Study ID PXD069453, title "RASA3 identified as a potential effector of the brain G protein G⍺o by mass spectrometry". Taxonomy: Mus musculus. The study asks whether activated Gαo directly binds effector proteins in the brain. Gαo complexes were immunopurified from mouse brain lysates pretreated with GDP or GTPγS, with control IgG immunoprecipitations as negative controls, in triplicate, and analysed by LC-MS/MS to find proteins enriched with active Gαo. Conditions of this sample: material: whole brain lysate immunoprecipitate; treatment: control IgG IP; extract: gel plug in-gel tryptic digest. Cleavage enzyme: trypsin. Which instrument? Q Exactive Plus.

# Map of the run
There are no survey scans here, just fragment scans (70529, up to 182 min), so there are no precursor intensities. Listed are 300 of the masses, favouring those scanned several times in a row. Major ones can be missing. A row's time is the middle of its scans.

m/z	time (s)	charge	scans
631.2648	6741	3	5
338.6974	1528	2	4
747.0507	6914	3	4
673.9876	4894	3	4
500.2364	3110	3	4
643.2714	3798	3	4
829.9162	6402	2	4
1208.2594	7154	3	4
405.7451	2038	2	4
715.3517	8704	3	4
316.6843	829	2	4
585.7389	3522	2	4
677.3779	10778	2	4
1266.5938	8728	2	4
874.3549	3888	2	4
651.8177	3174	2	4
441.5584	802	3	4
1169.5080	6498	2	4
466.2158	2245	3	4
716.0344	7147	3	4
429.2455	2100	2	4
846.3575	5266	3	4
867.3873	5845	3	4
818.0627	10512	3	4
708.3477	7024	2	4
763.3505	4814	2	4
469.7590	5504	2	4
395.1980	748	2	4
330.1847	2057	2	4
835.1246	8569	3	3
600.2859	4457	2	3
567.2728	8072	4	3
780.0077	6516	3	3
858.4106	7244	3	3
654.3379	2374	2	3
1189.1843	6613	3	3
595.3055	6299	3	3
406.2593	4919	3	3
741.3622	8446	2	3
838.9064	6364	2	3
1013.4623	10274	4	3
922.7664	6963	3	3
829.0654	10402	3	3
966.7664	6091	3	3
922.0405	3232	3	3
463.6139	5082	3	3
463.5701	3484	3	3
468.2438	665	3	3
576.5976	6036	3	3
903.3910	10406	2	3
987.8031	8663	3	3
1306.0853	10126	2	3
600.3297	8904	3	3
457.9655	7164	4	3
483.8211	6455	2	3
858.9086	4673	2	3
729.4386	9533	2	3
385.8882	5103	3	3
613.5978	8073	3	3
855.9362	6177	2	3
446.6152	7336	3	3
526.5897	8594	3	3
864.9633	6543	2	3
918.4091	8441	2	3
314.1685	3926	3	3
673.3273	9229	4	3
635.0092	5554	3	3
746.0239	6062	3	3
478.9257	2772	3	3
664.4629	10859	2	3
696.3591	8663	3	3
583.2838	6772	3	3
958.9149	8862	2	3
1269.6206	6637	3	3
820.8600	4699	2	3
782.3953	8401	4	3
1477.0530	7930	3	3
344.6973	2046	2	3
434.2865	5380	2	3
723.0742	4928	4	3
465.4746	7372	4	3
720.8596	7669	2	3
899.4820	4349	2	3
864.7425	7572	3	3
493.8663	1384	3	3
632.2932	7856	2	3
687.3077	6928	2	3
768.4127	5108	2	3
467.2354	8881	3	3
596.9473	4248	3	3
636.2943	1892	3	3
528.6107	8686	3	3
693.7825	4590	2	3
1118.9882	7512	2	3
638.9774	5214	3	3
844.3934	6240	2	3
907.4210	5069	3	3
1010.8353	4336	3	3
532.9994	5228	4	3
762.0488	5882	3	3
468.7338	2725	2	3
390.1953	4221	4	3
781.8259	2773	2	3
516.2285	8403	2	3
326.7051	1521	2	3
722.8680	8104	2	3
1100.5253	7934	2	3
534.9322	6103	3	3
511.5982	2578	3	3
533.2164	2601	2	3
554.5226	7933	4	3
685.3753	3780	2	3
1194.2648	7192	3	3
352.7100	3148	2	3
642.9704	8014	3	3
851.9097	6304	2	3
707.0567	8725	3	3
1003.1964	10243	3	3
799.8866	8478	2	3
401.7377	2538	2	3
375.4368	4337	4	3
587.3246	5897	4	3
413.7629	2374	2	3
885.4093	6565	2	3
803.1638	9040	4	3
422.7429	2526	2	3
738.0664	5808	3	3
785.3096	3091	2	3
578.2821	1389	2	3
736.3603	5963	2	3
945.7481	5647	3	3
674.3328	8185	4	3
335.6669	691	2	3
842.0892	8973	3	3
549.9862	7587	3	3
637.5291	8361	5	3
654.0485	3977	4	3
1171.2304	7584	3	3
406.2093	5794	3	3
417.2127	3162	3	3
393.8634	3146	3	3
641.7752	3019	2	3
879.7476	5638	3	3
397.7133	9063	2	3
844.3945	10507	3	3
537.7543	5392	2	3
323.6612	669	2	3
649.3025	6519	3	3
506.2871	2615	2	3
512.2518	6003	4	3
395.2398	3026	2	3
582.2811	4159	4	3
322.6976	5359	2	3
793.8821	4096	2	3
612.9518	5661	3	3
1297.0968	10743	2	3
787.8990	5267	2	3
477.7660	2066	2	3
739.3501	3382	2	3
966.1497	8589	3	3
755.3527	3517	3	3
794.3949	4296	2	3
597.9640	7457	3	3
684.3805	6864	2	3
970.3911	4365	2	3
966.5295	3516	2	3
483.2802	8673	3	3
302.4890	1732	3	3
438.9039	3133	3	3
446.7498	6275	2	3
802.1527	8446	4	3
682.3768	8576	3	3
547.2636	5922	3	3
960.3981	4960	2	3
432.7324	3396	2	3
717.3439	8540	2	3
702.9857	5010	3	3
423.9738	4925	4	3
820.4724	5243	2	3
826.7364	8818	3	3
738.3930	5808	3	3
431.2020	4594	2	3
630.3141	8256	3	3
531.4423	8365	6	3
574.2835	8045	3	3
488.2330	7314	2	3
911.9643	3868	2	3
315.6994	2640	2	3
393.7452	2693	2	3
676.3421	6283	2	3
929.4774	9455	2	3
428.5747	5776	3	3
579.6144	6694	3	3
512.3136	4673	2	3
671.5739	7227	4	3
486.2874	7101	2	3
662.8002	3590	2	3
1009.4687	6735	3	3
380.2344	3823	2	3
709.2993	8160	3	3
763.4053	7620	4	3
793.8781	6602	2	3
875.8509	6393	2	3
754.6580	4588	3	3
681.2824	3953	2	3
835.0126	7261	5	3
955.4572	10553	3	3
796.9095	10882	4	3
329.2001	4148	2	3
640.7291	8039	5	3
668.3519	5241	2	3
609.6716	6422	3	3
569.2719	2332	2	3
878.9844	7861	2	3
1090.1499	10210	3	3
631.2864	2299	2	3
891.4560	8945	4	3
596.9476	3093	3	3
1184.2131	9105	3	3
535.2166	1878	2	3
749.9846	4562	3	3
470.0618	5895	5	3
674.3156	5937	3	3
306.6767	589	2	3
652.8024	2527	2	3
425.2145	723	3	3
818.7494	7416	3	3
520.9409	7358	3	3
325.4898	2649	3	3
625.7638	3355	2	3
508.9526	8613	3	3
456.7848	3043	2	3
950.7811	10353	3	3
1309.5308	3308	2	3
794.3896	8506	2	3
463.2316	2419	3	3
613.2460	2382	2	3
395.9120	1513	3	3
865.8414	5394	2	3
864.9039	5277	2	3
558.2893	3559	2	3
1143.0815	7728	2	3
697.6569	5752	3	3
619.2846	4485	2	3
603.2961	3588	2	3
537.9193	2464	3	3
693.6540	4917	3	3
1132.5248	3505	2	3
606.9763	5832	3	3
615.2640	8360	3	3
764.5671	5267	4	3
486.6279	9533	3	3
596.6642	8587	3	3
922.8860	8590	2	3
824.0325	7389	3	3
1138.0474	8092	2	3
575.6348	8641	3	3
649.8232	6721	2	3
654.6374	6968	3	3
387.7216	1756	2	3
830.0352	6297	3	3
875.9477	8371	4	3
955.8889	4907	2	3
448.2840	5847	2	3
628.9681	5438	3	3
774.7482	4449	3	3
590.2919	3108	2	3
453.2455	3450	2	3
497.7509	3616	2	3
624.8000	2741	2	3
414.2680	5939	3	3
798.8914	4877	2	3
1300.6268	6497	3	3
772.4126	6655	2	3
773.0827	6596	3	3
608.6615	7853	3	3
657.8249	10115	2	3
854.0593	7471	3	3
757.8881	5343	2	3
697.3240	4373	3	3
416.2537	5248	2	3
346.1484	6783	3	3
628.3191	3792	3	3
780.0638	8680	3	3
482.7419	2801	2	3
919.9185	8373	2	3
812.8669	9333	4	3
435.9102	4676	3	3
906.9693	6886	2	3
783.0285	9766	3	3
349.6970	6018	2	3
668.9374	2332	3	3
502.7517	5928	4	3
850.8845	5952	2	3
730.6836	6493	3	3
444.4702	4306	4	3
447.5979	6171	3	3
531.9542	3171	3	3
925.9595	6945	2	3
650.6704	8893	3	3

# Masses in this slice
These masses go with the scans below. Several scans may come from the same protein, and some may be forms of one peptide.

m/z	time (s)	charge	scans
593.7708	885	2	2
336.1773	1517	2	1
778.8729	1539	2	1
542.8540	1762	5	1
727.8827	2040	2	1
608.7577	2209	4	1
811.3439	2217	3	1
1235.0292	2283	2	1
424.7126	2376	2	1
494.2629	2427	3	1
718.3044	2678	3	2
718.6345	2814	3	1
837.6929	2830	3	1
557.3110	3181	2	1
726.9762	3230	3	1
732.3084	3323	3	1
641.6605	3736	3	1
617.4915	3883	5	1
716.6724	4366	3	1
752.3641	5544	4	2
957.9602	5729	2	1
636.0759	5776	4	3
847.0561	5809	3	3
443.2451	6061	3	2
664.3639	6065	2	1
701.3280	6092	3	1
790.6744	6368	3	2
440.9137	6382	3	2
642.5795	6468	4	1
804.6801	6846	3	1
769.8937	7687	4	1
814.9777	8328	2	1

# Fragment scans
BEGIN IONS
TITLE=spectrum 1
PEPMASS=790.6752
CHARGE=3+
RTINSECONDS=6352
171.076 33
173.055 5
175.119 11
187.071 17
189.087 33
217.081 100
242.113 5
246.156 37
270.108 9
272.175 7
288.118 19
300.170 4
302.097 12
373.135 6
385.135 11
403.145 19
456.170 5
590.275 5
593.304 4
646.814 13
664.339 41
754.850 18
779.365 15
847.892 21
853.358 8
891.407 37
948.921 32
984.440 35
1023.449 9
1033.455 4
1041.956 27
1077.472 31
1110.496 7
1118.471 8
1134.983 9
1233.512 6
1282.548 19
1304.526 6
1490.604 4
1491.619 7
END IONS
Labelled peaks: y1 +R = 175.119, y2 +A = 246.156, y5 +AFE = 593.304, y6 +A = 664.339, y7 +D = 779.365, y10++ +RED = 590.275, y11++ +I = 646.814, y13++ +SE = 754.850, y14++ +W = 847.892, y15++ +S = 891.407, y16++ +D = 948.921, y17++ +A = 984.440, y18++ +D = 1041.956, y19++ +A = 1077.472, y20++ +D = 1134.983, b2 +TD = 217.081, b3 +A = 288.118, b4 +D = 403.145, b3-H2O = 270.108, b4-H2O = 385.135, b5-H2O = 456.170, a2 = 189.087, int DA = 187.071, int DAD = 302.097, int DADA = 373.135
Putative peptide: TDADADSWSEIREDDAAFEAR (confidence 0.99)
Protein: Ankyrin-2 (Ank2, Q8C8R3)

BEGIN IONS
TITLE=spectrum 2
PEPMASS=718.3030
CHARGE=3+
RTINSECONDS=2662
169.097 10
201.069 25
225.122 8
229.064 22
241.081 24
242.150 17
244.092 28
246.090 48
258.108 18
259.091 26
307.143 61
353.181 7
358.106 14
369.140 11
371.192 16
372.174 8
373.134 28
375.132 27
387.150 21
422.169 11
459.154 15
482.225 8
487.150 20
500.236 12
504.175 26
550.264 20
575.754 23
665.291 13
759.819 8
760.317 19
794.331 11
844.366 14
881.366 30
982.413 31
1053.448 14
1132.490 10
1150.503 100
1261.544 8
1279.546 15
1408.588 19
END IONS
Labelled peaks: y2 +C[+57.0215]K = 307.143, y3 +D = 422.169, y4 +K = 550.264, y5 +D = 665.291, y6 +E = 794.331, y7 +S = 881.366, y8 +T = 982.413, y9 +A = 1053.448, y10 +P = 1150.503, y10++ = 575.754, y11 +E = 1279.546, y12 +E = 1408.588, b2 +MN = 246.090, b3 +E = 375.132, b4 +E = 504.175, y10-H2O = 1132.490, y11-H2O = 1261.544, y13-H2O++ = 759.819, y13-NH3++ = 760.317, b2-NH3 = 229.064, b3-NH3 = 358.106, b4-NH3 = 487.150, int PA = 169.097, int EE-H2O = 241.081, int IQ = 242.150, int NE = 244.092, int QE = 258.108, int EE = 259.091, int EIQ-H2O = 353.181, int QEE-H2O = 369.140, int EIQ = 371.192, int EEI = 372.174, int NEE = 373.134, int QEE = 387.150, int EEIQ = 500.236
Putative peptide: MNEEIQEEPATSEDKDC[+57.0215]K (confidence 0.99)
Protein: Ankyrin-2 (Ank2, Q8C8R3)

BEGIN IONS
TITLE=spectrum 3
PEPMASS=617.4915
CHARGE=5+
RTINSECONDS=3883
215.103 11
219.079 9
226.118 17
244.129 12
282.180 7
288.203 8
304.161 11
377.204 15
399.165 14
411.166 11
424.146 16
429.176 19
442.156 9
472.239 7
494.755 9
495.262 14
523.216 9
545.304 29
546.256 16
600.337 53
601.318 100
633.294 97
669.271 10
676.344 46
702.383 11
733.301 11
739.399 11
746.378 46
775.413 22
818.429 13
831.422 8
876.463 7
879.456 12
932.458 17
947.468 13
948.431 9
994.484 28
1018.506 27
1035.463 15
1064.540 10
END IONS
Labelled peaks: y2 +ER = 304.161, y10++ = 669.271, y11++ +Q = 733.301, b2 +DV = 215.103, b7 = 739.399
Putative peptide: DVDKPLAIDKDSLAHQDTC[+71.0371]ENDREER (confidence 0.35)
Protein: Ankyrin-2 (Ank2, Q8C8R3), if the peptide is right

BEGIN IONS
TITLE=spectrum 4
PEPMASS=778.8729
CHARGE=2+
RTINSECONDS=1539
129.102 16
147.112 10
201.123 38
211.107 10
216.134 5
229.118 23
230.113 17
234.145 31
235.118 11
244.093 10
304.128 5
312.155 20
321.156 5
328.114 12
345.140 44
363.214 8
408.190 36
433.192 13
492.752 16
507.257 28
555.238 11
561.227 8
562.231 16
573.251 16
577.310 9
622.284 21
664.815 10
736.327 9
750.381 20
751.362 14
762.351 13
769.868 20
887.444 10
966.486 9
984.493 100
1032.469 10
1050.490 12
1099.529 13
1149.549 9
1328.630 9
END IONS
Labelled peaks: y1 +K = 147.112, y2 +S = 234.145, y3 +C[+71.0371] = 408.190, y4 +V = 507.257, y5 +D = 622.284, y6 +K = 750.381, y7 +H = 887.444, y8 +P = 984.493, y8++ = 492.752, y9 +D = 1099.529, y11 +TQ = 1328.630, y11++ = 664.815, b2 +EV = 229.118, b5 +TQD = 573.251, b9 = 1050.490, b10 +V = 1149.549, y1-H2O = 129.102, y2-H2O = 216.134, y8-H2O = 966.486, b2-H2O = 211.107, b3-H2O = 312.155, b5-H2O = 555.238, b9-H2O = 1032.469, a2 = 201.123, precursor-H2O++ = 769.868, int TQ = 230.113, int PH = 235.118, int QD = 244.093, int TQD = 345.140, int PHK = 363.214, int PHKDV = 577.310
Putative peptide: EVTQDPHKDVC[+71.0371]SK (confidence 0.90)
Protein: Ankyrin-2 (Ank2, Q8C8R3)

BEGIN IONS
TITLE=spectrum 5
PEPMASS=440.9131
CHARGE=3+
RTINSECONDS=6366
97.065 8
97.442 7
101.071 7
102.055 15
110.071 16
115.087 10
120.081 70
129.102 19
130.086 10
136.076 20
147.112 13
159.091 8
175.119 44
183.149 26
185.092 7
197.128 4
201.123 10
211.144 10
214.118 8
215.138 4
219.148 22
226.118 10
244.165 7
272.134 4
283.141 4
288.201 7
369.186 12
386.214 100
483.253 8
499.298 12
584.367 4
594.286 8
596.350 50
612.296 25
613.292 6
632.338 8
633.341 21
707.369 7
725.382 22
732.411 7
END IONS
Labelled peaks: y1 +R = 175.119, y3 +PN = 386.214, y4 +L = 499.298, y5 +P = 596.350, b2 +SP = 185.092, b5 +QGL = 483.253, b6 +E = 612.296, b7 +L = 725.382, y2-NH3 = 272.134, y3-NH3 = 369.186, b6-H2O = 594.286, b7-H2O = 707.369, int LP-CO = 183.149, int LP = 211.144, int PQ = 226.118, int PQG = 283.141, imm Q = 101.071, imm E = 102.055
Putative peptide: SPQGLELPLPNR (confidence 0.99)
Protein: Ankyrin-2 (Ank2, Q8C8R3)

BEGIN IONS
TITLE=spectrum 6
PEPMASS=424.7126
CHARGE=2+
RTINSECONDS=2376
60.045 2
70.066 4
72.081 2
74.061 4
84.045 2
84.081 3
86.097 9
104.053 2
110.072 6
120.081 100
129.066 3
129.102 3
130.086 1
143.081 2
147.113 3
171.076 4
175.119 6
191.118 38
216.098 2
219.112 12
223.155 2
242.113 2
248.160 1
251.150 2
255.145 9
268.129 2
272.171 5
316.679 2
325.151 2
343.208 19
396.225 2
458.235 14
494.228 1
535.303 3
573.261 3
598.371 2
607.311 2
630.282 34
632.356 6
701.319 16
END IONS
Labelled peaks: y1 +K = 147.113, y2 +T = 248.160, y4 +DM = 494.228, y5 +I = 607.311, b2 +[+26.0157]-SG = 171.076, b3 +A = 242.113, y1-H2O = 129.102, y1-NH3 = 130.086, a2 = 143.081, imm S = 60.045, imm T = 74.061, imm K-NH3 = 84.081, imm L/I = 86.097, imm M = 104.053
Putative peptide: [+26.0157]-SGAIDMTK (confidence 0.35)
Protein: Ankyrin-2 (Ank2, Q8C8R3), if the peptide is right

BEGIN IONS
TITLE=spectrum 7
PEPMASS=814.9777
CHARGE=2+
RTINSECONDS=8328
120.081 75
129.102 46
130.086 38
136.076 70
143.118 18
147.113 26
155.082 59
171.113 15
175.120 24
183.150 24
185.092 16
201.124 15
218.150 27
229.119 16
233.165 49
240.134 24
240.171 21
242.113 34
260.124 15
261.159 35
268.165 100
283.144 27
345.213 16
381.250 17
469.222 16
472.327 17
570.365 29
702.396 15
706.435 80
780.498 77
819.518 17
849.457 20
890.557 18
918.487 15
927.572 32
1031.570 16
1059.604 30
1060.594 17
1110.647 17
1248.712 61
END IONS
Labelled peaks: y1 +K = 147.113, y2 +A = 218.150, y6 = 570.365, y8 +PL = 780.498, y9 +F = 927.572, y12 +PSH = 1248.712, b2 +[+26.0157]-AG = 155.082, b3 +I = 268.165, b4 +L = 381.250, b7 +PSH = 702.396, b8 +F = 849.457, b10 +PL = 1059.604, y1-H2O = 129.102, y1-NH3 = 130.086, y2-NH3 = 201.124, a3 = 240.171, int GI-CO = 143.118, int GI = 171.113, int PS = 185.092, int PAA = 240.134, int PSHF = 469.222, imm F = 120.081
Putative peptide: [+26.0157]-AGILPSHFPLPAAIAK (confidence 0.85)
Protein: Ankyrin-2 (Ank2, Q8C8R3)

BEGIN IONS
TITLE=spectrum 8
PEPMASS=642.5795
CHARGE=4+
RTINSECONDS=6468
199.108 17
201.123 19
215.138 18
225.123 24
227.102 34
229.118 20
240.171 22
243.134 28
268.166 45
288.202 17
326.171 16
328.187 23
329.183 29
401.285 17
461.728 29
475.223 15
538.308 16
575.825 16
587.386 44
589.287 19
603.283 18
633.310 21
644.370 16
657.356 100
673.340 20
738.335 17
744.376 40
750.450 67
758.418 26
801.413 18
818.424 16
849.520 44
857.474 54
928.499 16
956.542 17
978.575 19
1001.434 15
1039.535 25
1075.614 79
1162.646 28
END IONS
Labelled peaks: y2 +IR = 288.202, y3 +I = 401.285, y5 +SV = 587.386, y6 +Y = 750.450, y7 +V = 849.520, y9 +PE = 1075.614, y9++ = 538.308, y10 +S = 1162.646, b2 +[+26.0157]-IQ = 268.166, b13-NH3++ = 738.335, a2 = 240.171, int PEV = 326.171
Putative peptide: [+26.0157]-IQTDTC[+57.0215]HSTVVHSPEVYSVIIR (confidence 0.35)
Protein: Ankyrin-2 (Ank2, Q8C8R3), if the peptide is right

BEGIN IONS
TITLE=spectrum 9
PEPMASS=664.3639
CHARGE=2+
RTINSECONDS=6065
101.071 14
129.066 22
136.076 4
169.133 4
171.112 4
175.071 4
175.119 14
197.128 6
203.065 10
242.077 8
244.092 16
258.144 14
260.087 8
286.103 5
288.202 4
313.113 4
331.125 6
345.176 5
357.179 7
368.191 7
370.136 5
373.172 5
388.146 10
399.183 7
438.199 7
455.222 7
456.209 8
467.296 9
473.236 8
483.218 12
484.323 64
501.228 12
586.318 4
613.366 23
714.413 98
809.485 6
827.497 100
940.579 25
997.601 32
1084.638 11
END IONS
Labelled peaks: y1 +R = 175.119, y2 +I = 288.202, y4 +PV = 484.323, y5 +E = 613.366, y6 +T = 714.413, y7 +L = 827.497, y8 +L = 940.579, y9 +G = 997.601, y10 +S = 1084.638, b2 +GA = 129.066, b3 +D = 244.092, b4 +S = 331.125, b5 +G = 388.146, b6 +L = 501.228, y4-NH3 = 467.296, y7-H2O = 809.485, b4-H2O = 313.113, b5-H2O = 370.136, b6-H2O = 483.218, a2 = 101.071, a6 = 473.236, int PV-CO = 169.133, int GL = 171.112, int DS-CO = 175.071, int PV = 197.128, int DS = 203.065, int DSG-H2O = 242.077, int SGL = 258.144, int DSG = 260.087, int DSGL = 373.172
Putative peptide: GADSGLLTEPVIR (confidence 0.99)
Protein: Ankyrin-2 (Ank2, Q8C8R3)

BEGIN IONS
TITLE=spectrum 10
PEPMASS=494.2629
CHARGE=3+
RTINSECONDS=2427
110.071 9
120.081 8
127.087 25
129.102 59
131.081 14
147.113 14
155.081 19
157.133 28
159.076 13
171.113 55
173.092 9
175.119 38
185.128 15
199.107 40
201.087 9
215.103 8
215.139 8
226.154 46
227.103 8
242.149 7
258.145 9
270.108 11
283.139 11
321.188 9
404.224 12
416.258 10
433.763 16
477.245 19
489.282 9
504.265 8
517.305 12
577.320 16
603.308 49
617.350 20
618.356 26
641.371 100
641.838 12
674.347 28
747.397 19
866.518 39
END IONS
Labelled peaks: y1 +R = 175.119, y4 +GAI = 416.258, y6 +PQ = 641.371, y6++ = 321.188, y8 +PK = 866.518, y8++ = 433.763, y11++ +GTE = 577.320, y12++ +E = 641.838, b2 +[+26.0157]-TA = 199.107, y9-H2O++ = 489.282, a2 = 171.113, int GAI = 242.149, int PQG = 283.139
Putative peptide: [+26.0157]-TAEGTEPKPQGAIR (confidence 0.30)
Protein: Ankyrin-2 (Ank2, Q8C8R3), if the peptide is right

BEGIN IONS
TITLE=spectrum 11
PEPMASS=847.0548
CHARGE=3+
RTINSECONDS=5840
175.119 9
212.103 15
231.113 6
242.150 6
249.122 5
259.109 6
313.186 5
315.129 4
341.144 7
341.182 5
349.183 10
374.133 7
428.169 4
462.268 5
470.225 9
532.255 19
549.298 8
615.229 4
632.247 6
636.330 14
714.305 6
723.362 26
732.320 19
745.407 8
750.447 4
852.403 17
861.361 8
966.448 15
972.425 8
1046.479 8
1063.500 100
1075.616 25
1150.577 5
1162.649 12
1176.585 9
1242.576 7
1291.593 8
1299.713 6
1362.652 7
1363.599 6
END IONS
Labelled peaks: y1 +R = 175.119, y3 +SS = 349.183, y4 +L = 462.268, y5 +S = 549.298, y6 +S = 636.330, y7 +S = 723.362, y8 +E = 852.403, y9 +N = 966.448, y10 +P = 1063.500, y10++ = 532.255, y11 +L = 1176.585, y13 +AD = 1362.652, b7 = 732.320, b8 +E = 861.361, y10-NH3 = 1046.479, b2-H2O = 259.109, b3-H2O = 374.133, b7-H2O = 714.305, a2 = 249.122, int PN = 212.103, int QAD = 315.129, int PNE = 341.144, int PSGV = 341.182, int PSGVE = 470.225
Putative peptide: EFDPSGVESTQADLPNESSSLSSR (confidence 0.99)
Protein: Ankyrin-2 (Ank2, Q8C8R3)

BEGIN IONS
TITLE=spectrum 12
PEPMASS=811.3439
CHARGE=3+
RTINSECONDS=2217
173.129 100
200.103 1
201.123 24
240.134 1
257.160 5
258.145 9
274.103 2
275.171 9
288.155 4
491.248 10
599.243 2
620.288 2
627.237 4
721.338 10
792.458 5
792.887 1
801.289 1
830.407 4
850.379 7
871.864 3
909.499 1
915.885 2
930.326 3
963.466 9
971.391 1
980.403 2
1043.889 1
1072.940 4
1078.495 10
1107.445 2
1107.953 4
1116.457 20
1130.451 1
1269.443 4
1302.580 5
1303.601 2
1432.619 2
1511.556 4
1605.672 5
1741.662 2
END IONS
Labelled peaks: y2 +QK = 275.171, y4 +SE = 491.248, y5 +E = 620.288, y6 +T = 721.338, y7 +E = 850.379, y8 +L = 963.466, y9 +D = 1078.495, y11 +SH = 1302.580, y13 +C[+57.0215]E[+14.0157] = 1605.672, y14++ +H = 871.864, y18++ = 1072.940, y19++ +S = 1116.457, b2 +TV = 201.123, b3 +S = 288.155, b10 = 1130.451, b17++ = 971.391, y2-H2O = 257.160, y2-NH3 = 258.145, y19-H2O++ = 1107.445, y19-NH3++ = 1107.953, a2 = 173.129, int SGE = 274.103
Putative peptide: TVSGEESHC[+57.0215]E[+14.0157]SHDLETESEQK (confidence 0.85)
Protein: Ankyrin-2 (Ank2, Q8C8R3)

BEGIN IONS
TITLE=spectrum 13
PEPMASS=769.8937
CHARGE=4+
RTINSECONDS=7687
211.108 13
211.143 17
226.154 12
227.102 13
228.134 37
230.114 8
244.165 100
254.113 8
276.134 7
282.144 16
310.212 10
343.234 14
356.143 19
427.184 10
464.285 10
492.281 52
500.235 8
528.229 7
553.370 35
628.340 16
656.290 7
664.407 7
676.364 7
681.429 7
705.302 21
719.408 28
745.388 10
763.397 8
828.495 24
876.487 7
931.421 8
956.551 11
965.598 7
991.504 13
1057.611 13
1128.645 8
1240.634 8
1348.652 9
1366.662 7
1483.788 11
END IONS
Labelled peaks: y2 +PK = 244.165, y3 +V = 343.234, y5 +PI = 553.370, y6 +Q = 681.429, y7 +F = 828.495, y8 +Q = 956.551, y9 +T = 1057.611, y10 +A = 1128.645, y13 +PEE = 1483.788, b2 +VQ = 228.134, b7 = 719.408, y2-H2O = 226.154, y6-NH3 = 664.407, b2-NH3 = 211.108, int PL = 211.143, int PE = 227.102, int TQ = 230.114, int QF = 276.134, int PPS = 282.144, int PIV = 310.212, int PEE = 356.143, int PEEA = 427.184, int PPSPL = 492.281, int PSSID = 500.235, int PEEAT = 528.229, int PEEATQ = 656.290
Putative peptide: VQPPSPLPSSIDSNSSPEEATQFQPIVPK (confidence 0.90)
Protein: Ankyrin-2 (Ank2, Q8C8R3)

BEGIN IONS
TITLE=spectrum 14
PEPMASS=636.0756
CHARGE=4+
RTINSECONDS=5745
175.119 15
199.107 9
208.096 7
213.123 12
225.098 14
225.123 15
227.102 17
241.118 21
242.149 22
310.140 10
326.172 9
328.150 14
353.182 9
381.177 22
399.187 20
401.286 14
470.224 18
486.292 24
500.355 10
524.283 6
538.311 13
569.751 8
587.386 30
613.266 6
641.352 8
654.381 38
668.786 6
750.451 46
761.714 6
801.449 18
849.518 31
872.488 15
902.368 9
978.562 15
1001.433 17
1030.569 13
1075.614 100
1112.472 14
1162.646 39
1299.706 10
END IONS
Labelled peaks: y1 +R = 175.119, y3 +II = 401.286, y4 +V = 500.355, y5 +S = 587.386, y6 +Y = 750.451, y7 +V = 849.518, y8 +E = 978.562, y9 +P = 1075.614, y9++ = 538.311, y10 +S = 1162.646, y11 +H = 1299.706, b2 +IQ = 242.149, y11-H2O++ = 641.352, b2-NH3 = 225.123, b3-NH3 = 326.172, int PE-CO = 199.107, int HS = 225.098, int PE = 227.102
Putative peptide: IQTDTC[+57.0215]HSTVVHSPEVYSVIIR (confidence 0.99)
Protein: Ankyrin-2 (Ank2, Q8C8R3)

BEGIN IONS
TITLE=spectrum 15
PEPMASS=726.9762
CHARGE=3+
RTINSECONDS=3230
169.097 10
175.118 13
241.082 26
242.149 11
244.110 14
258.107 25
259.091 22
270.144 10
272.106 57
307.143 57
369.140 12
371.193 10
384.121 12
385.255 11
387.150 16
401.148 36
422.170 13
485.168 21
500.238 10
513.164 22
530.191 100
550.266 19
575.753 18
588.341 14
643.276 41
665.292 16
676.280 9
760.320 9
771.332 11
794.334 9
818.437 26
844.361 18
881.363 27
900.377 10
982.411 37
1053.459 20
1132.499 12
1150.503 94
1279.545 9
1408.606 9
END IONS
Against scan 2, the neutral mass is about 26.02 Da heavier. The peaks in common include that scan's y5, y6, y7, y8, y9, y10, y10++ and y11. Shifted by that mass: scan 2's b2 to 272.106, b3 to 401.148, b4 to 530.191.
Labelled peaks: y2 +C[+57.0215]K = 307.143, y3 +D = 422.170, y4 +K = 550.266, y5 +D = 665.292, y6 +E = 794.334, y7 +S = 881.363, y8 +T = 982.411, y9 +A = 1053.459, y10 +P = 1150.503, y10++ = 575.753, y11 +E = 1279.545, b2 +[+26.0157]-MN = 272.106, b3 +E = 401.148, b4 +E = 530.191, b5 +I = 643.276, b6 +Q = 771.332, b7 +E = 900.377, y10-H2O = 1132.499, y13-NH3++ = 760.320, b3-NH3 = 384.121, b4-NH3 = 513.164, a2 = 244.110, int PA = 169.097, int EE-H2O = 241.082, int IQ = 242.149, int QE = 258.107, int EE = 259.091, int PAT = 270.144, int QEE-H2O = 369.140, int EIQ = 371.193, int QEE = 387.150, int EEIQ = 500.238
Putative peptide: [+26.0157]-MNEEIQEEPATSEDKDC[+57.0215]K (confidence 0.90)
Protein: Ankyrin-2 (Ank2, Q8C8R3)

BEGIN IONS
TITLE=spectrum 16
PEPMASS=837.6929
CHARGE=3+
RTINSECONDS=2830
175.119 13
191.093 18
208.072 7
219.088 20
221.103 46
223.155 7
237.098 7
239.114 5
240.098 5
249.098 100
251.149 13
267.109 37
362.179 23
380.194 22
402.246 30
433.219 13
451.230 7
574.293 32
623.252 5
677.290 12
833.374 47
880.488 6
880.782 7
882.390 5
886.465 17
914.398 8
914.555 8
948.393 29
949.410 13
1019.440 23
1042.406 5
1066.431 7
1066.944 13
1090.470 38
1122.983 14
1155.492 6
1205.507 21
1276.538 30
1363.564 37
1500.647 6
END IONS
Labelled peaks: y1 +R = 175.119, y3 +LN = 402.246, y5 +GD = 574.293, y8 +GSD = 833.374, y9 +D = 948.393, y10 +A = 1019.440, y11 +A = 1090.470, y12 +D = 1205.507, y13 +A = 1276.538, y14 +S = 1363.564, y15 +H = 1500.647, y21++ = 1066.431, y22++ +L = 1122.983, b2 +[+42.0106]-SH = 267.109, b3 +L = 380.194, b4 +A = 451.230, b2-H2O = 249.098, b3-H2O = 362.179, b4-H2O = 433.219, b6-H2O = 677.290, a2 = 239.114, int HL-CO = 223.155, int HL = 251.149
Putative peptide: [+42.0106]-SHLAEDSQTHSADAADGSDGDLNR (confidence 0.85)
Protein: Ankyrin-2 (Ank2, Q8C8R3)

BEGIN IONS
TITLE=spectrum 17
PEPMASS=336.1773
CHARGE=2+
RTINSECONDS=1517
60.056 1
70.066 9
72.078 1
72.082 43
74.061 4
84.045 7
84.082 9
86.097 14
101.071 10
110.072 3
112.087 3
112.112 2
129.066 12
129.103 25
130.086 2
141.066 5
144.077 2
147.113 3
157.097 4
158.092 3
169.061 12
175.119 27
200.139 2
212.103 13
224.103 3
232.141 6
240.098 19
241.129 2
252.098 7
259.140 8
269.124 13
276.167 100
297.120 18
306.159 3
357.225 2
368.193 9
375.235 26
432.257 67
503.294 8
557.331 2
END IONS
Labelled peaks: y1 +R = 175.119, y2 +T = 276.167, y3 +V = 375.235, y4 +G = 432.257, y5 +A = 503.294, b2 +[-17.0265]-QG = 169.061, b3 +A = 240.098, b4 +G = 297.120, y1-NH3 = 158.092, y2-NH3 = 259.140, y3-H2O = 357.225, a1 = 84.045, a2 = 141.066, a3 = 212.103, a4 = 269.124, int GA = 129.066, int GV-CO = 129.103, int GV = 157.097, imm V = 72.082, imm T = 74.061, imm Q = 101.071, imm R-NH3 = 112.087
Putative peptide: [-17.0265]-QGAGVTR (confidence 0.99)
Protein: Ankyrin-2 (Ank2, Q8C8R3)

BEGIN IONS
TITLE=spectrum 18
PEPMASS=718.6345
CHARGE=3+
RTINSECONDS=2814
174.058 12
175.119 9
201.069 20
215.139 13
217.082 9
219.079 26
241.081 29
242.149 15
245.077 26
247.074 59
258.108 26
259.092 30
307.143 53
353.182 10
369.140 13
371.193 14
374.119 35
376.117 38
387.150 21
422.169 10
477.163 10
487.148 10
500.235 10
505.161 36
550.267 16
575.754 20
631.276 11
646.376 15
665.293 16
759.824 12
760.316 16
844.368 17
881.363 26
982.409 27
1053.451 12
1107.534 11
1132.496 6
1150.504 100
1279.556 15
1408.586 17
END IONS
Against scan 2, the neutral mass is about 0.99 Da heavier. Recurring here: scan 2's y5, y7, y8, y9, y10, y10++, y11 and y12. Shifted by that mass: that scan's b3 to 376.117, b4 to 505.161.
Labelled peaks: y2 +C[+57.0215]K = 307.143, y3 +D = 422.169, y4 +K = 550.267, y5 +D = 665.293, y7 +SE = 881.363, y8 +T = 982.409, y9 +A = 1053.451, y10 +P = 1150.504, y10++ = 575.754, y11 +E = 1279.556, y12 +E = 1408.586, b2 +MN[+0.9840] = 247.074, b3 +E = 376.117, b4 +E = 505.161, y10-H2O = 1132.496, y11-H2O++ = 631.276, y13-H2O++ = 759.824, y13-NH3++ = 760.316, b4-H2O = 487.148, a2 = 219.079, a4 = 477.163, int SE = 217.082, int EE-H2O = 241.081, int IQ = 242.149, int N[+0.9840]E = 245.077, int QE = 258.108, int EE = 259.092, int EIQ-H2O = 353.182, int QEE-H2O = 369.140, int EIQ = 371.193, int N[+0.9840]EE = 374.119, int QEE = 387.150, int EEIQ = 500.235
Putative peptide: MN[+0.9840]EEIQEEPATSEDKDC[+57.0215]K (confidence 0.90)
Protein: Ankyrin-2 (Ank2, Q8C8R3)

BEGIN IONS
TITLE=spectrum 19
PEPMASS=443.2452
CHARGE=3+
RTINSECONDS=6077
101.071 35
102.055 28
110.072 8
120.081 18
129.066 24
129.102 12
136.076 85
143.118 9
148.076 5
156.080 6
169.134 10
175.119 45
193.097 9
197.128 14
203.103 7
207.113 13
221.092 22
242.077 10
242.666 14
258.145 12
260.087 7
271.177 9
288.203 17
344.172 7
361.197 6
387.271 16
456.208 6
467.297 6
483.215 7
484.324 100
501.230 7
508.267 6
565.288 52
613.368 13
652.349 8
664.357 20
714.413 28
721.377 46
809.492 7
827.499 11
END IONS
The same neutral mass as scan 9, at another charge and at about the same time. Recurring here: that scan's b2, b6, y1, y2, y4, y5, y6 and y7.
Labelled peaks: y1 +R = 175.119, y2 +I = 288.203, y3 +V = 387.271, y4 +P = 484.324, y4++ = 242.666, y5 +E = 613.368, y6 +T = 714.413, y7 +L = 827.499, b2 +GA = 129.066, b6 = 501.230, y2-NH3 = 271.177, y4-NH3 = 467.297, y7-H2O = 809.492, b6-H2O = 483.215, a2 = 101.071, int PV-CO = 169.134, int PV = 197.128, int DSG-H2O = 242.077, int SGL = 258.145, int DSG = 260.087, imm E = 102.055
Putative peptide: GADSGLLTEPVIR (confidence 0.99)
Protein: Ankyrin-2 (Ank2, Q8C8R3)

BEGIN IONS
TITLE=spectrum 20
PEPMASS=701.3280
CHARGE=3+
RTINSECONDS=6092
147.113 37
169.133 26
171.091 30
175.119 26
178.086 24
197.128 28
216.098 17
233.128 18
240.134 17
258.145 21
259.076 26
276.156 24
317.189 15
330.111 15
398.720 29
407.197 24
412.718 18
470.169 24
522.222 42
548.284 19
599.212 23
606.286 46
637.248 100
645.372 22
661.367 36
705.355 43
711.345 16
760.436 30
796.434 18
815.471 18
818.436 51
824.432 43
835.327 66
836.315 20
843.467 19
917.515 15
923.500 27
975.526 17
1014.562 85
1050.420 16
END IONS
Labelled peaks: y1 +R = 175.119, y5 = 606.286, y6 +V = 705.355, y7 +L = 818.436, y8 +V = 917.515, y9 +P = 1014.562, b2 +[-17.0265]-QM[+15.9949] = 259.076, b3 +A = 330.111, b5-H2O = 470.169, b6-H2O = 599.212
Putative peptide: [-17.0265]-QM[+15.9949]AGTEGEGEVPVLVTSENR (confidence 0.90)
Protein: Ankyrin-2 (Ank2, Q8C8R3)

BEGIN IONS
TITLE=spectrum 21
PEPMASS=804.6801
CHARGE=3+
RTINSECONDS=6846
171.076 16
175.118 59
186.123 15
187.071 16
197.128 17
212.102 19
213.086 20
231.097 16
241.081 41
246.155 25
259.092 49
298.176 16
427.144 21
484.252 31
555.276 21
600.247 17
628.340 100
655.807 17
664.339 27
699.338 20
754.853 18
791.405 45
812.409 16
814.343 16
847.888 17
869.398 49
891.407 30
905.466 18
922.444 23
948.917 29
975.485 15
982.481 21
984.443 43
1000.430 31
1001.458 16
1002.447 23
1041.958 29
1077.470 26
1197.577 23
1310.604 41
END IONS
Compared with scan 1, the neutral mass is about 42.01 Da heavier. The peaks in common include scan 1's y6, y13++, y14++, y15++, y16++, y17++, y18++ and y19++. Shifted by that mass: scan 1's b2 to 259.092.
Labelled peaks: y1 +R = 175.118, y2 +A = 246.155, y6 = 664.339, y13++ = 754.853, y14++ +W = 847.888, y15++ +S = 891.407, y16++ +D = 948.917, y17++ +A = 984.443, y18++ +D = 1041.958, y19++ +A = 1077.470, b2 +[+42.0106]-TD = 259.092, b2-H2O = 241.081, b4-H2O = 427.144, a2 = 231.097
Putative peptide: [+42.0106]-TDADADSWSEIREDDAAFEAR (confidence 0.80)
Protein: Ankyrin-2 (Ank2, Q8C8R3), if the peptide is right

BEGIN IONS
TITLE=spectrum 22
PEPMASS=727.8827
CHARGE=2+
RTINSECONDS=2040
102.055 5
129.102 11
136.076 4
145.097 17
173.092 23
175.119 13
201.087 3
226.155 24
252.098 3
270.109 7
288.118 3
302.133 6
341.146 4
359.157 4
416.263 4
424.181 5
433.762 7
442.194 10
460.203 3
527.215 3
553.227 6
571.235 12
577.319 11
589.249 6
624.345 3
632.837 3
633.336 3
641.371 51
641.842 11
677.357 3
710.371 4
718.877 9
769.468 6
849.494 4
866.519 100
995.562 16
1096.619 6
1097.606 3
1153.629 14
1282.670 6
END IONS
Labelled peaks: y1 +R = 175.119, y4 +GAI = 416.263, y6 +PQ = 641.371, y7 +K = 769.468, y8 +P = 866.519, y8++ = 433.762, y9 +E = 995.562, y10 +T = 1096.619, y11 +G = 1153.629, y11++ = 577.319, y12 +E = 1282.670, y12++ = 641.842, y13++ +A = 677.357, b2 +TA = 173.092, b3 +E = 302.133, b4 +G = 359.157, b5 +T = 460.203, b6 +E = 589.249, y6-NH3 = 624.345, y8-NH3 = 849.494, y12-H2O++ = 632.837, b4-H2O = 341.146, b5-H2O = 442.194, b6-H2O = 571.235, a2 = 145.097, precursor-H2O++ = 718.877, int AE = 201.087, int PK = 226.155, int EGT-H2O = 270.109, int EGT = 288.118, imm E = 102.055, y12-H2O++ isotope = 633.336
Putative peptide: TAEGTEPKPQGAIR (confidence 0.99)
Protein: Ankyrin-2 (Ank2, Q8C8R3)

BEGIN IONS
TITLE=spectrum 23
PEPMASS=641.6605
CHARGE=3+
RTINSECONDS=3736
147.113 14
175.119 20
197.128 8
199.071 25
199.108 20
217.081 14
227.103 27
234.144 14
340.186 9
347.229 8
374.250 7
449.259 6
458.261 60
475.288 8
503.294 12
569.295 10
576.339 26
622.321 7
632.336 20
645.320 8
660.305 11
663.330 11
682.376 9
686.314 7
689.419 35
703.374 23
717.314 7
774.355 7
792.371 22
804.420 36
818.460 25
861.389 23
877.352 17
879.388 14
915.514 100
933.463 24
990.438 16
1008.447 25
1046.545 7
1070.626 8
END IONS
Labelled peaks: y1 +K = 147.113, y2 +S = 234.144, y3 +L = 347.229, y4 +Q = 475.288, y5 +T = 576.339, y6 +L = 689.419, y7 +E = 818.460, y8 +P = 915.514, y8++ = 458.261, b7 = 663.330, b8 +E = 792.371, b10 +SE = 1008.447, y8-H2O++ = 449.259, b7-H2O = 645.320, b8-H2O = 774.355, b9-H2O = 861.389, b10-H2O = 990.438, int SE-H2O = 199.071, int EP-CO = 199.108, int SE = 217.081, int EP = 227.103, int PEL = 340.186, int PELTQ = 569.295, int PELTQL = 682.376
Putative peptide: KVSSSSSESEPELTQLSK (confidence 0.90)
Protein: Ankyrin-2 (Ank2, Q8C8R3)

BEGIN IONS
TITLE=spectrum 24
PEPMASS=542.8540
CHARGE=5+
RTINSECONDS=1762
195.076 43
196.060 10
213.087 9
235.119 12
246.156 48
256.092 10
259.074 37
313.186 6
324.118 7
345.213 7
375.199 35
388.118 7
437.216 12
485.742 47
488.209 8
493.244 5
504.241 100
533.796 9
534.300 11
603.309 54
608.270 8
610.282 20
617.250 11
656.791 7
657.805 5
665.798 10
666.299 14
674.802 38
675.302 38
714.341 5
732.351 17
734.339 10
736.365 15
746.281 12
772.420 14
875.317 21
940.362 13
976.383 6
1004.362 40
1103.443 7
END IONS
Labelled peaks: y4 = 493.244, y5 +D = 608.270, y6 +K = 736.365, y7++ +H = 437.216, y8++ +P = 485.742, y11++ +TQD = 657.805, b3-H2O = 256.092
Putative peptide: GSEPSTEHSQKEVTQDPHKDVC[+57.0215]SK (confidence 0.90)
Protein: Ankyrin-2 (Ank2, Q8C8R3)

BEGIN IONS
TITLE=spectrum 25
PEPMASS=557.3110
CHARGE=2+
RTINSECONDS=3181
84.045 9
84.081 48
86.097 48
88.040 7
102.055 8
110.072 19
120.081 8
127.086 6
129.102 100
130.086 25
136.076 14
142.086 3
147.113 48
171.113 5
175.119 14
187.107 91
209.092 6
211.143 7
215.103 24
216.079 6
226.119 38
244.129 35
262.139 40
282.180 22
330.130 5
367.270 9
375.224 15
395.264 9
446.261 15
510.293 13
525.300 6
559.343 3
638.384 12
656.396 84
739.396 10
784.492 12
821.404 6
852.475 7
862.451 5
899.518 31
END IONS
Labelled peaks: y1 +K = 147.113, y2 +D = 262.139, y3 +I = 375.224, y4 +A = 446.261, y5 +L = 559.343, y6 +P = 656.396, y7 +K = 784.492, y8 +D = 899.518, b2 +DV = 215.103, b3 +D = 330.130, b7 = 739.396, b8 +I = 852.475, y1-H2O = 129.102, y1-NH3 = 130.086, y2-H2O = 244.129, y6-H2O = 638.384, a1 = 88.040, a2 = 187.107, int PL = 211.143, int PLA = 282.180, int PLAI = 395.264, int PLAID = 510.293, imm K-NH3 = 84.081, imm L/I = 86.097
Putative peptide: DVDKPLAIDK (confidence 0.99)
Protein: Ankyrin-2 (Ank2, Q8C8R3)

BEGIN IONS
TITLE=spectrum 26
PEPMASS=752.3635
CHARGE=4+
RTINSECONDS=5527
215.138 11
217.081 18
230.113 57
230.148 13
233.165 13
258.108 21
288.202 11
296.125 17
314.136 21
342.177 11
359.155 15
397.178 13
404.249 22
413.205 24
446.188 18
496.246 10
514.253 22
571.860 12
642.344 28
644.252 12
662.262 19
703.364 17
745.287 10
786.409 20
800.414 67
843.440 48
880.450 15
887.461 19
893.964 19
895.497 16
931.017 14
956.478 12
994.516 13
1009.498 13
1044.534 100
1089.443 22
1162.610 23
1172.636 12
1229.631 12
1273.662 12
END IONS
Labelled peaks: y4 = 404.249, y7 +PSD = 703.364, y8 +P = 800.414, y10 +PF = 1044.534, y11 +K = 1172.636, y16++ = 843.440, y17++ +T = 893.964, b2 +TQ = 230.113, b4 +SE = 446.188, b6 +SE = 662.262, y10-NH3++ = 514.253, b6-H2O = 644.252, int LT = 215.138, int SE = 217.081, int TK = 230.148, int QE = 258.108, int PSE-H2O = 296.125, int PSE = 314.136, int ETQ = 359.155, int PSEV = 413.205, int PSEVTK = 642.344
Putative peptide: TQSESETQESLTPSEVTKPFPPSDASVK (confidence 0.90)
Protein: Ankyrin-2 (Ank2, Q8C8R3)

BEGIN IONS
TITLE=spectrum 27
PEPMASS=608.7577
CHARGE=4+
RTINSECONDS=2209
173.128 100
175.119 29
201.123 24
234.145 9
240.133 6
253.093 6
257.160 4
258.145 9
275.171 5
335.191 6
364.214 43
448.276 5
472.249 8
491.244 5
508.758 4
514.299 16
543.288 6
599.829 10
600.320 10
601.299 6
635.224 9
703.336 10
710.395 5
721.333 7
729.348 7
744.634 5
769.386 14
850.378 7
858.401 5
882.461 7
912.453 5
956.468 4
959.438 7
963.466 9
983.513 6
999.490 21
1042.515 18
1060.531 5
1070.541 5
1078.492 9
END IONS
Labelled peaks: y2 +QK = 275.171, y4 +SE = 491.244, y6 +TE = 721.333, y7 +E = 850.378, y8 +L = 963.466, y9 +D = 1078.492, y19+++ = 744.634, b2 +TV = 201.123, y2-H2O = 257.160, y2-NH3 = 258.145, a2 = 173.128, int HD = 253.093
Putative peptide: TVSGEESHC[+57.0215]E[+14.0157]SHDLETESEQK (confidence 0.10); alternatively TVSGE[+14.0157]ESHC[+57.0215]ESHDLETESEQK (confidence 0.10); alternatively TVSGEE[+14.0157]SHC[+57.0215]ESHDLETESEQK (confidence 0.10)
Same sequence; the site is what is uncertain.
Protein: Ankyrin-2 (Ank2, Q8C8R3), if the peptide is right

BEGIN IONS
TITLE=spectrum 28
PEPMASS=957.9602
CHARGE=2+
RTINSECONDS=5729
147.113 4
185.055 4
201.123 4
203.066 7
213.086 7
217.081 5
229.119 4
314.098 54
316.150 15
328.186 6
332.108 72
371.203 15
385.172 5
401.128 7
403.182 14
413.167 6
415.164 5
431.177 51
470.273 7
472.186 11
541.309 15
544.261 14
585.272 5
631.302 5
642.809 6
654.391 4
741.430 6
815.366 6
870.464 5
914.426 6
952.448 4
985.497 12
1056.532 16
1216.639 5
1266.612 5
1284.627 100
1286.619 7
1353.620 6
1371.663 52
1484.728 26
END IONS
Labelled peaks: y1 +K = 147.113, y3 +SH = 371.203, y4 +V = 470.273, y5 +A = 541.309, y6 +L = 654.391, y7 +S = 741.430, y8 +E = 870.464, y9 +D = 985.497, y10 +A = 1056.532, y12 +PM = 1284.627, y12++ = 642.809, y13 +S = 1371.663, y14 +L = 1484.728, b2 +DS = 203.066, b3 +E = 332.108, b4 +V = 431.177, b5 +L = 544.261, b6 +S = 631.302, y12-H2O = 1266.612, b2-H2O = 185.055, b3-H2O = 314.098, b4-H2O = 413.167, a4 = 403.182, int LS = 201.123, int SE = 217.081, int EV = 229.119, int SEV = 316.150, int PMAD = 415.164
Putative peptide: DSEVLSPMADESLAVSHK (confidence 0.99)
Protein: Ankyrin-2 (Ank2, Q8C8R3)

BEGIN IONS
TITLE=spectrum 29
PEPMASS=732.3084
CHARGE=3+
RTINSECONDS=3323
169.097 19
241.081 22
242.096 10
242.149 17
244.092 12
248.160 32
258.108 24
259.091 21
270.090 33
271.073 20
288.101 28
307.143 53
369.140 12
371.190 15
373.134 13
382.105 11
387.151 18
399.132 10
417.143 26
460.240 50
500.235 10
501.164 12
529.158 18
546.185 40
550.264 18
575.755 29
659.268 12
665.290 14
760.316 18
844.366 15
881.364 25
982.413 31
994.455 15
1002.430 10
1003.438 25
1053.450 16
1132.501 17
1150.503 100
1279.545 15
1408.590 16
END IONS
Compared with scan 15, the neutral mass is about 16.00 Da heavier. Recurring here: scan 15's y4, y5, y7, y8, y9, y10, y10++ and y11. Shifted by that mass: that scan's b2 to 288.101, b3 to 417.143, b4 to 546.185, b5 to 659.268.
Labelled peaks: y2 +C[+57.0215]K = 307.143, y4 +KD = 550.264, y5 +D = 665.290, y7 +SE = 881.364, y8 +T = 982.413, y9 +A = 1053.450, y10 +P = 1150.503, y10++ = 575.755, y11 +E = 1279.545, y12 +E = 1408.590, b2 +[+26.0157]-M[+15.9949]N = 288.101, b3 +E = 417.143, b4 +E = 546.185, b5 +I = 659.268, y10-H2O = 1132.501, y13-NH3++ = 760.316, y17-H2O++ = 1002.430, b2-H2O = 270.090, b2-NH3 = 271.073, b3-H2O = 399.132, b4-NH3 = 529.158, int PA = 169.097, int EE-H2O = 241.081, int IQ = 242.149, int NE = 244.092, int QE = 258.108, int EE = 259.091, int QEE-H2O = 369.140, int EIQ = 371.190, int NEE = 373.134, int QEE = 387.151, int EEIQ = 500.235
Putative peptide: [+26.0157]-M[+15.9949]NEEIQEEPATSEDKDC[+57.0215]K (confidence 0.85)
Protein: Ankyrin-2 (Ank2, Q8C8R3)

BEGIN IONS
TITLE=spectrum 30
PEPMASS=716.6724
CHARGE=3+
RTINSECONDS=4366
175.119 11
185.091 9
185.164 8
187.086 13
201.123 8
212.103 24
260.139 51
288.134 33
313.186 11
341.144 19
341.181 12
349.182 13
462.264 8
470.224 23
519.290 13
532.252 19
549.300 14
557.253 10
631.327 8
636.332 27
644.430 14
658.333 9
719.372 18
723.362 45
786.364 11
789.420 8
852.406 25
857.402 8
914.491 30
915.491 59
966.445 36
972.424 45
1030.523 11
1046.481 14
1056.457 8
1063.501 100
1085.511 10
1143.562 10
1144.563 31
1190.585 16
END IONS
Relative to scan 11, the neutral mass is about 391.15 Da lighter. Shared peaks include that scan's y4, y5, y6, y7, y8, y9, y10 and y10++. Moved by the same mass: scan 11's b7 to 341.181 (b4 here), b8 to 470.224 (b5 here).
Labelled peaks: y1 +R = 175.119, y3 +SS = 349.182, y4 +L = 462.264, y5 +S = 549.300, y6 +S = 636.332, y7 +S = 723.362, y8 +E = 852.406, y9 +N = 966.445, y10 +P = 1063.501, y10++ = 532.252, b2 +PS = 185.091, b4 +GV = 341.181, b5 +E = 470.224, b6 +S = 557.253, b8 +TQ = 786.364, b9 +A = 857.402, b10 +D = 972.424, b11 +L = 1085.511, y10-NH3 = 1046.481, a4 = 313.186, int SL = 201.123, int PN = 212.103, int PNE = 341.144
Putative peptide: PSGVESTQADLPNESSSLSSR (confidence 0.99)
Protein: Ankyrin-2 (Ank2, Q8C8R3)

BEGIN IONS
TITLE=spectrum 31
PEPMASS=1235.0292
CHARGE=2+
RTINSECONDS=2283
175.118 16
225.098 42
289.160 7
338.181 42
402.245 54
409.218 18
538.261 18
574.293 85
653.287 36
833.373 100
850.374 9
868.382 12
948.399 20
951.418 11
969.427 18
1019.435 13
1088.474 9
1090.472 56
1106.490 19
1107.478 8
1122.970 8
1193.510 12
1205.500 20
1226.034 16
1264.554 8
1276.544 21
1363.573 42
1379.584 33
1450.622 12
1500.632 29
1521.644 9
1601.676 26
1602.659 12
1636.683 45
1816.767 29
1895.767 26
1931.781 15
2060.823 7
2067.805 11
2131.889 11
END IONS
Compared with scan 16, this peptide measures about 42.01 Da lighter. The peaks in common include scan 16's y9, y10, y11, y12, y13, y14, y15 and y22++. Moved by the same mass: that scan's b2 to 225.098, b3 to 338.181, b4 to 409.218.
Labelled peaks: y1 +R = 175.118, y2 +N = 289.160, y3 +L = 402.245, y5 +GD = 574.293, y8 +GSD = 833.373, y9 +D = 948.399, y10 +A = 1019.435, y11 +A = 1090.472, y12 +D = 1205.500, y13 +A = 1276.544, y14 +S = 1363.573, y15 +H = 1500.632, y16 +T = 1601.676, y18 +SQ = 1816.767, y19 +D = 1931.781, y20 +E = 2060.823, y21 +A = 2131.889, y22++ +L = 1122.970, b2 +SH = 225.098, b3 +L = 338.181, b4 +A = 409.218, b5 +E = 538.261, b6 +D = 653.287, b8 +SQ = 868.382, b9 +T = 969.427, b10 +H = 1106.490, b11 +S = 1193.510, b12 +A = 1264.554, b13 +D = 1379.584, b14 +A = 1450.622, b15 +A = 1521.644, b16 +D = 1636.683, b19 +GSD = 1895.767, b21 +GD = 2067.805, b8-H2O = 850.374, b9-H2O = 951.418, b10-H2O = 1088.474, precursor-H2O++ = 1226.034
Putative peptide: SHLAEDSQTHSADAADGSDGDLNR (confidence 0.99)
Protein: Ankyrin-2 (Ank2, Q8C8R3)

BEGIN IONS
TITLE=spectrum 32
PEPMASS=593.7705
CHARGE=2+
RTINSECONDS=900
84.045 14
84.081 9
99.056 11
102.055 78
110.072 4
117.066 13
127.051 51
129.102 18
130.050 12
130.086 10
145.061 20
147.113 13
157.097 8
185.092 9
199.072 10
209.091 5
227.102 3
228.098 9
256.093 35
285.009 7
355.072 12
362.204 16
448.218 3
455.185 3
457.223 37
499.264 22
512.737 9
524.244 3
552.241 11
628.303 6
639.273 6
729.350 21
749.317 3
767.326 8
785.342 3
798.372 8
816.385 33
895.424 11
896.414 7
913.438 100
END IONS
Labelled peaks: y1 +K = 147.113, y3 +SQ = 362.204, y4 +H = 499.264, y5 +E = 628.303, y6 +T = 729.350, y7 +S = 816.385, y8 +P = 913.438, y8++ = 457.223, b2 +GS = 145.061, y1-H2O = 129.102, y1-NH3 = 130.086, y7-H2O = 798.372, y8-H2O = 895.424, y8-NH3 = 896.414, y8-H2O++ = 448.218, y9-H2O++ = 512.737, b2-H2O = 127.051, b3-H2O = 256.093, a2 = 117.066, int PS-CO = 157.097, int PS = 185.092, int EP-H2O = 209.091, int EP = 227.102, int PSTEH = 552.241, int PSTEHS = 639.273, imm E-H2O = 84.045, imm K-NH3 = 84.081, imm E = 102.055, imm H = 110.072
Putative peptide: GSEPSTEHSQK (confidence 0.99)
Protein: Ankyrin-2 (Ank2, Q8C8R3)

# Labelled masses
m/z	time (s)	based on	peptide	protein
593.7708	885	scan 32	GSEPSTEHSQK	Ank2
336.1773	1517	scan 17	[-17.0265]-QGAGVTR	Ank2
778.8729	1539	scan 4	EVTQDPHKDVC[+71.0371]SK	Ank2
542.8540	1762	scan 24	GSEPSTEHSQKEVTQDPHKDVC[+57.0215]SK	Ank2
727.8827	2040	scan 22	TAEGTEPKPQGAIR	Ank2
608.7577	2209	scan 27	TVSGEESHC[+57.0215]E[+14.0157]SHDLETESEQK (only a guess)	Ank2, if the peptide is right
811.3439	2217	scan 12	TVSGEESHC[+57.0215]E[+14.0157]SHDLETESEQK	Ank2
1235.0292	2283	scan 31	SHLAEDSQTHSADAADGSDGDLNR	Ank2
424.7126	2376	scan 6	[+26.0157]-SGAIDMTK (only a guess)	Ank2, if the peptide is right
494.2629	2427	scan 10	[+26.0157]-TAEGTEPKPQGAIR (only a guess)	Ank2, if the peptide is right
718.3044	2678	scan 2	MNEEIQEEPATSEDKDC[+57.0215]K	Ank2
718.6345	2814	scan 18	MN[+0.9840]EEIQEEPATSEDKDC[+57.0215]K	Ank2
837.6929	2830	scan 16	[+42.0106]-SHLAEDSQTHSADAADGSDGDLNR	Ank2
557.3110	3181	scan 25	DVDKPLAIDK	Ank2
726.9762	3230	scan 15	[+26.0157]-MNEEIQEEPATSEDKDC[+57.0215]K	Ank2
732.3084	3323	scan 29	[+26.0157]-M[+15.9949]NEEIQEEPATSEDKDC[+57.0215]K	Ank2
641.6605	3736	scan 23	KVSSSSSESEPELTQLSK	Ank2
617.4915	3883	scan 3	DVDKPLAIDKDSLAHQDTC[+71.0371]ENDREER (only a guess)	Ank2, if the peptide is right
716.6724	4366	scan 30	PSGVESTQADLPNESSSLSSR	Ank2
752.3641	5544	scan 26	TQSESETQESLTPSEVTKPFPPSDASVK	Ank2
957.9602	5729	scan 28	DSEVLSPMADESLAVSHK	Ank2
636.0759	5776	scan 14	IQTDTC[+57.0215]HSTVVHSPEVYSVIIR	Ank2
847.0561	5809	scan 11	EFDPSGVESTQADLPNESSSLSSR	Ank2
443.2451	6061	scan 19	GADSGLLTEPVIR	Ank2
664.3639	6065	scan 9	GADSGLLTEPVIR	Ank2
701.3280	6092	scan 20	[-17.0265]-QM[+15.9949]AGTEGEGEVPVLVTSENR	Ank2
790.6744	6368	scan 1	TDADADSWSEIREDDAAFEAR	Ank2
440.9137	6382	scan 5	SPQGLELPLPNR	Ank2
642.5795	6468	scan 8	[+26.0157]-IQTDTC[+57.0215]HSTVVHSPEVYSVIIR (only a guess)	Ank2, if the peptide is right
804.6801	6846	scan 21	[+42.0106]-TDADADSWSEIREDDAAFEAR (uncertain)	Ank2, if the peptide is right
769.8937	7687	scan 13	VQPPSPLPSSIDSNSSPEEATQFQPIVPK	Ank2
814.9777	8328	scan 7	[+26.0157]-AGILPSHFPLPAAIAK	Ank2

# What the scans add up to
- Scans 1, 2, 4, 5, 7, 9, 11, 12, 13, 14, 15, 16, 17, 18, 19, 20, 22, 23, 24, 25, 26, 28, 29, 30, 31 and 32: 21 peptides of Ankyrin-2 (Ank2, Q8C8R3). These scans cover residues 2255-2285, 2322-2393, 2439-2454, 2598-2677, 2683-2724, 2760-2769, 2786-2809, 2901-2922, 2937-2957 and 2995-3015 of its 3898 residues. Scans 3, 6, 8, 10, 21 and 27 may belong here too.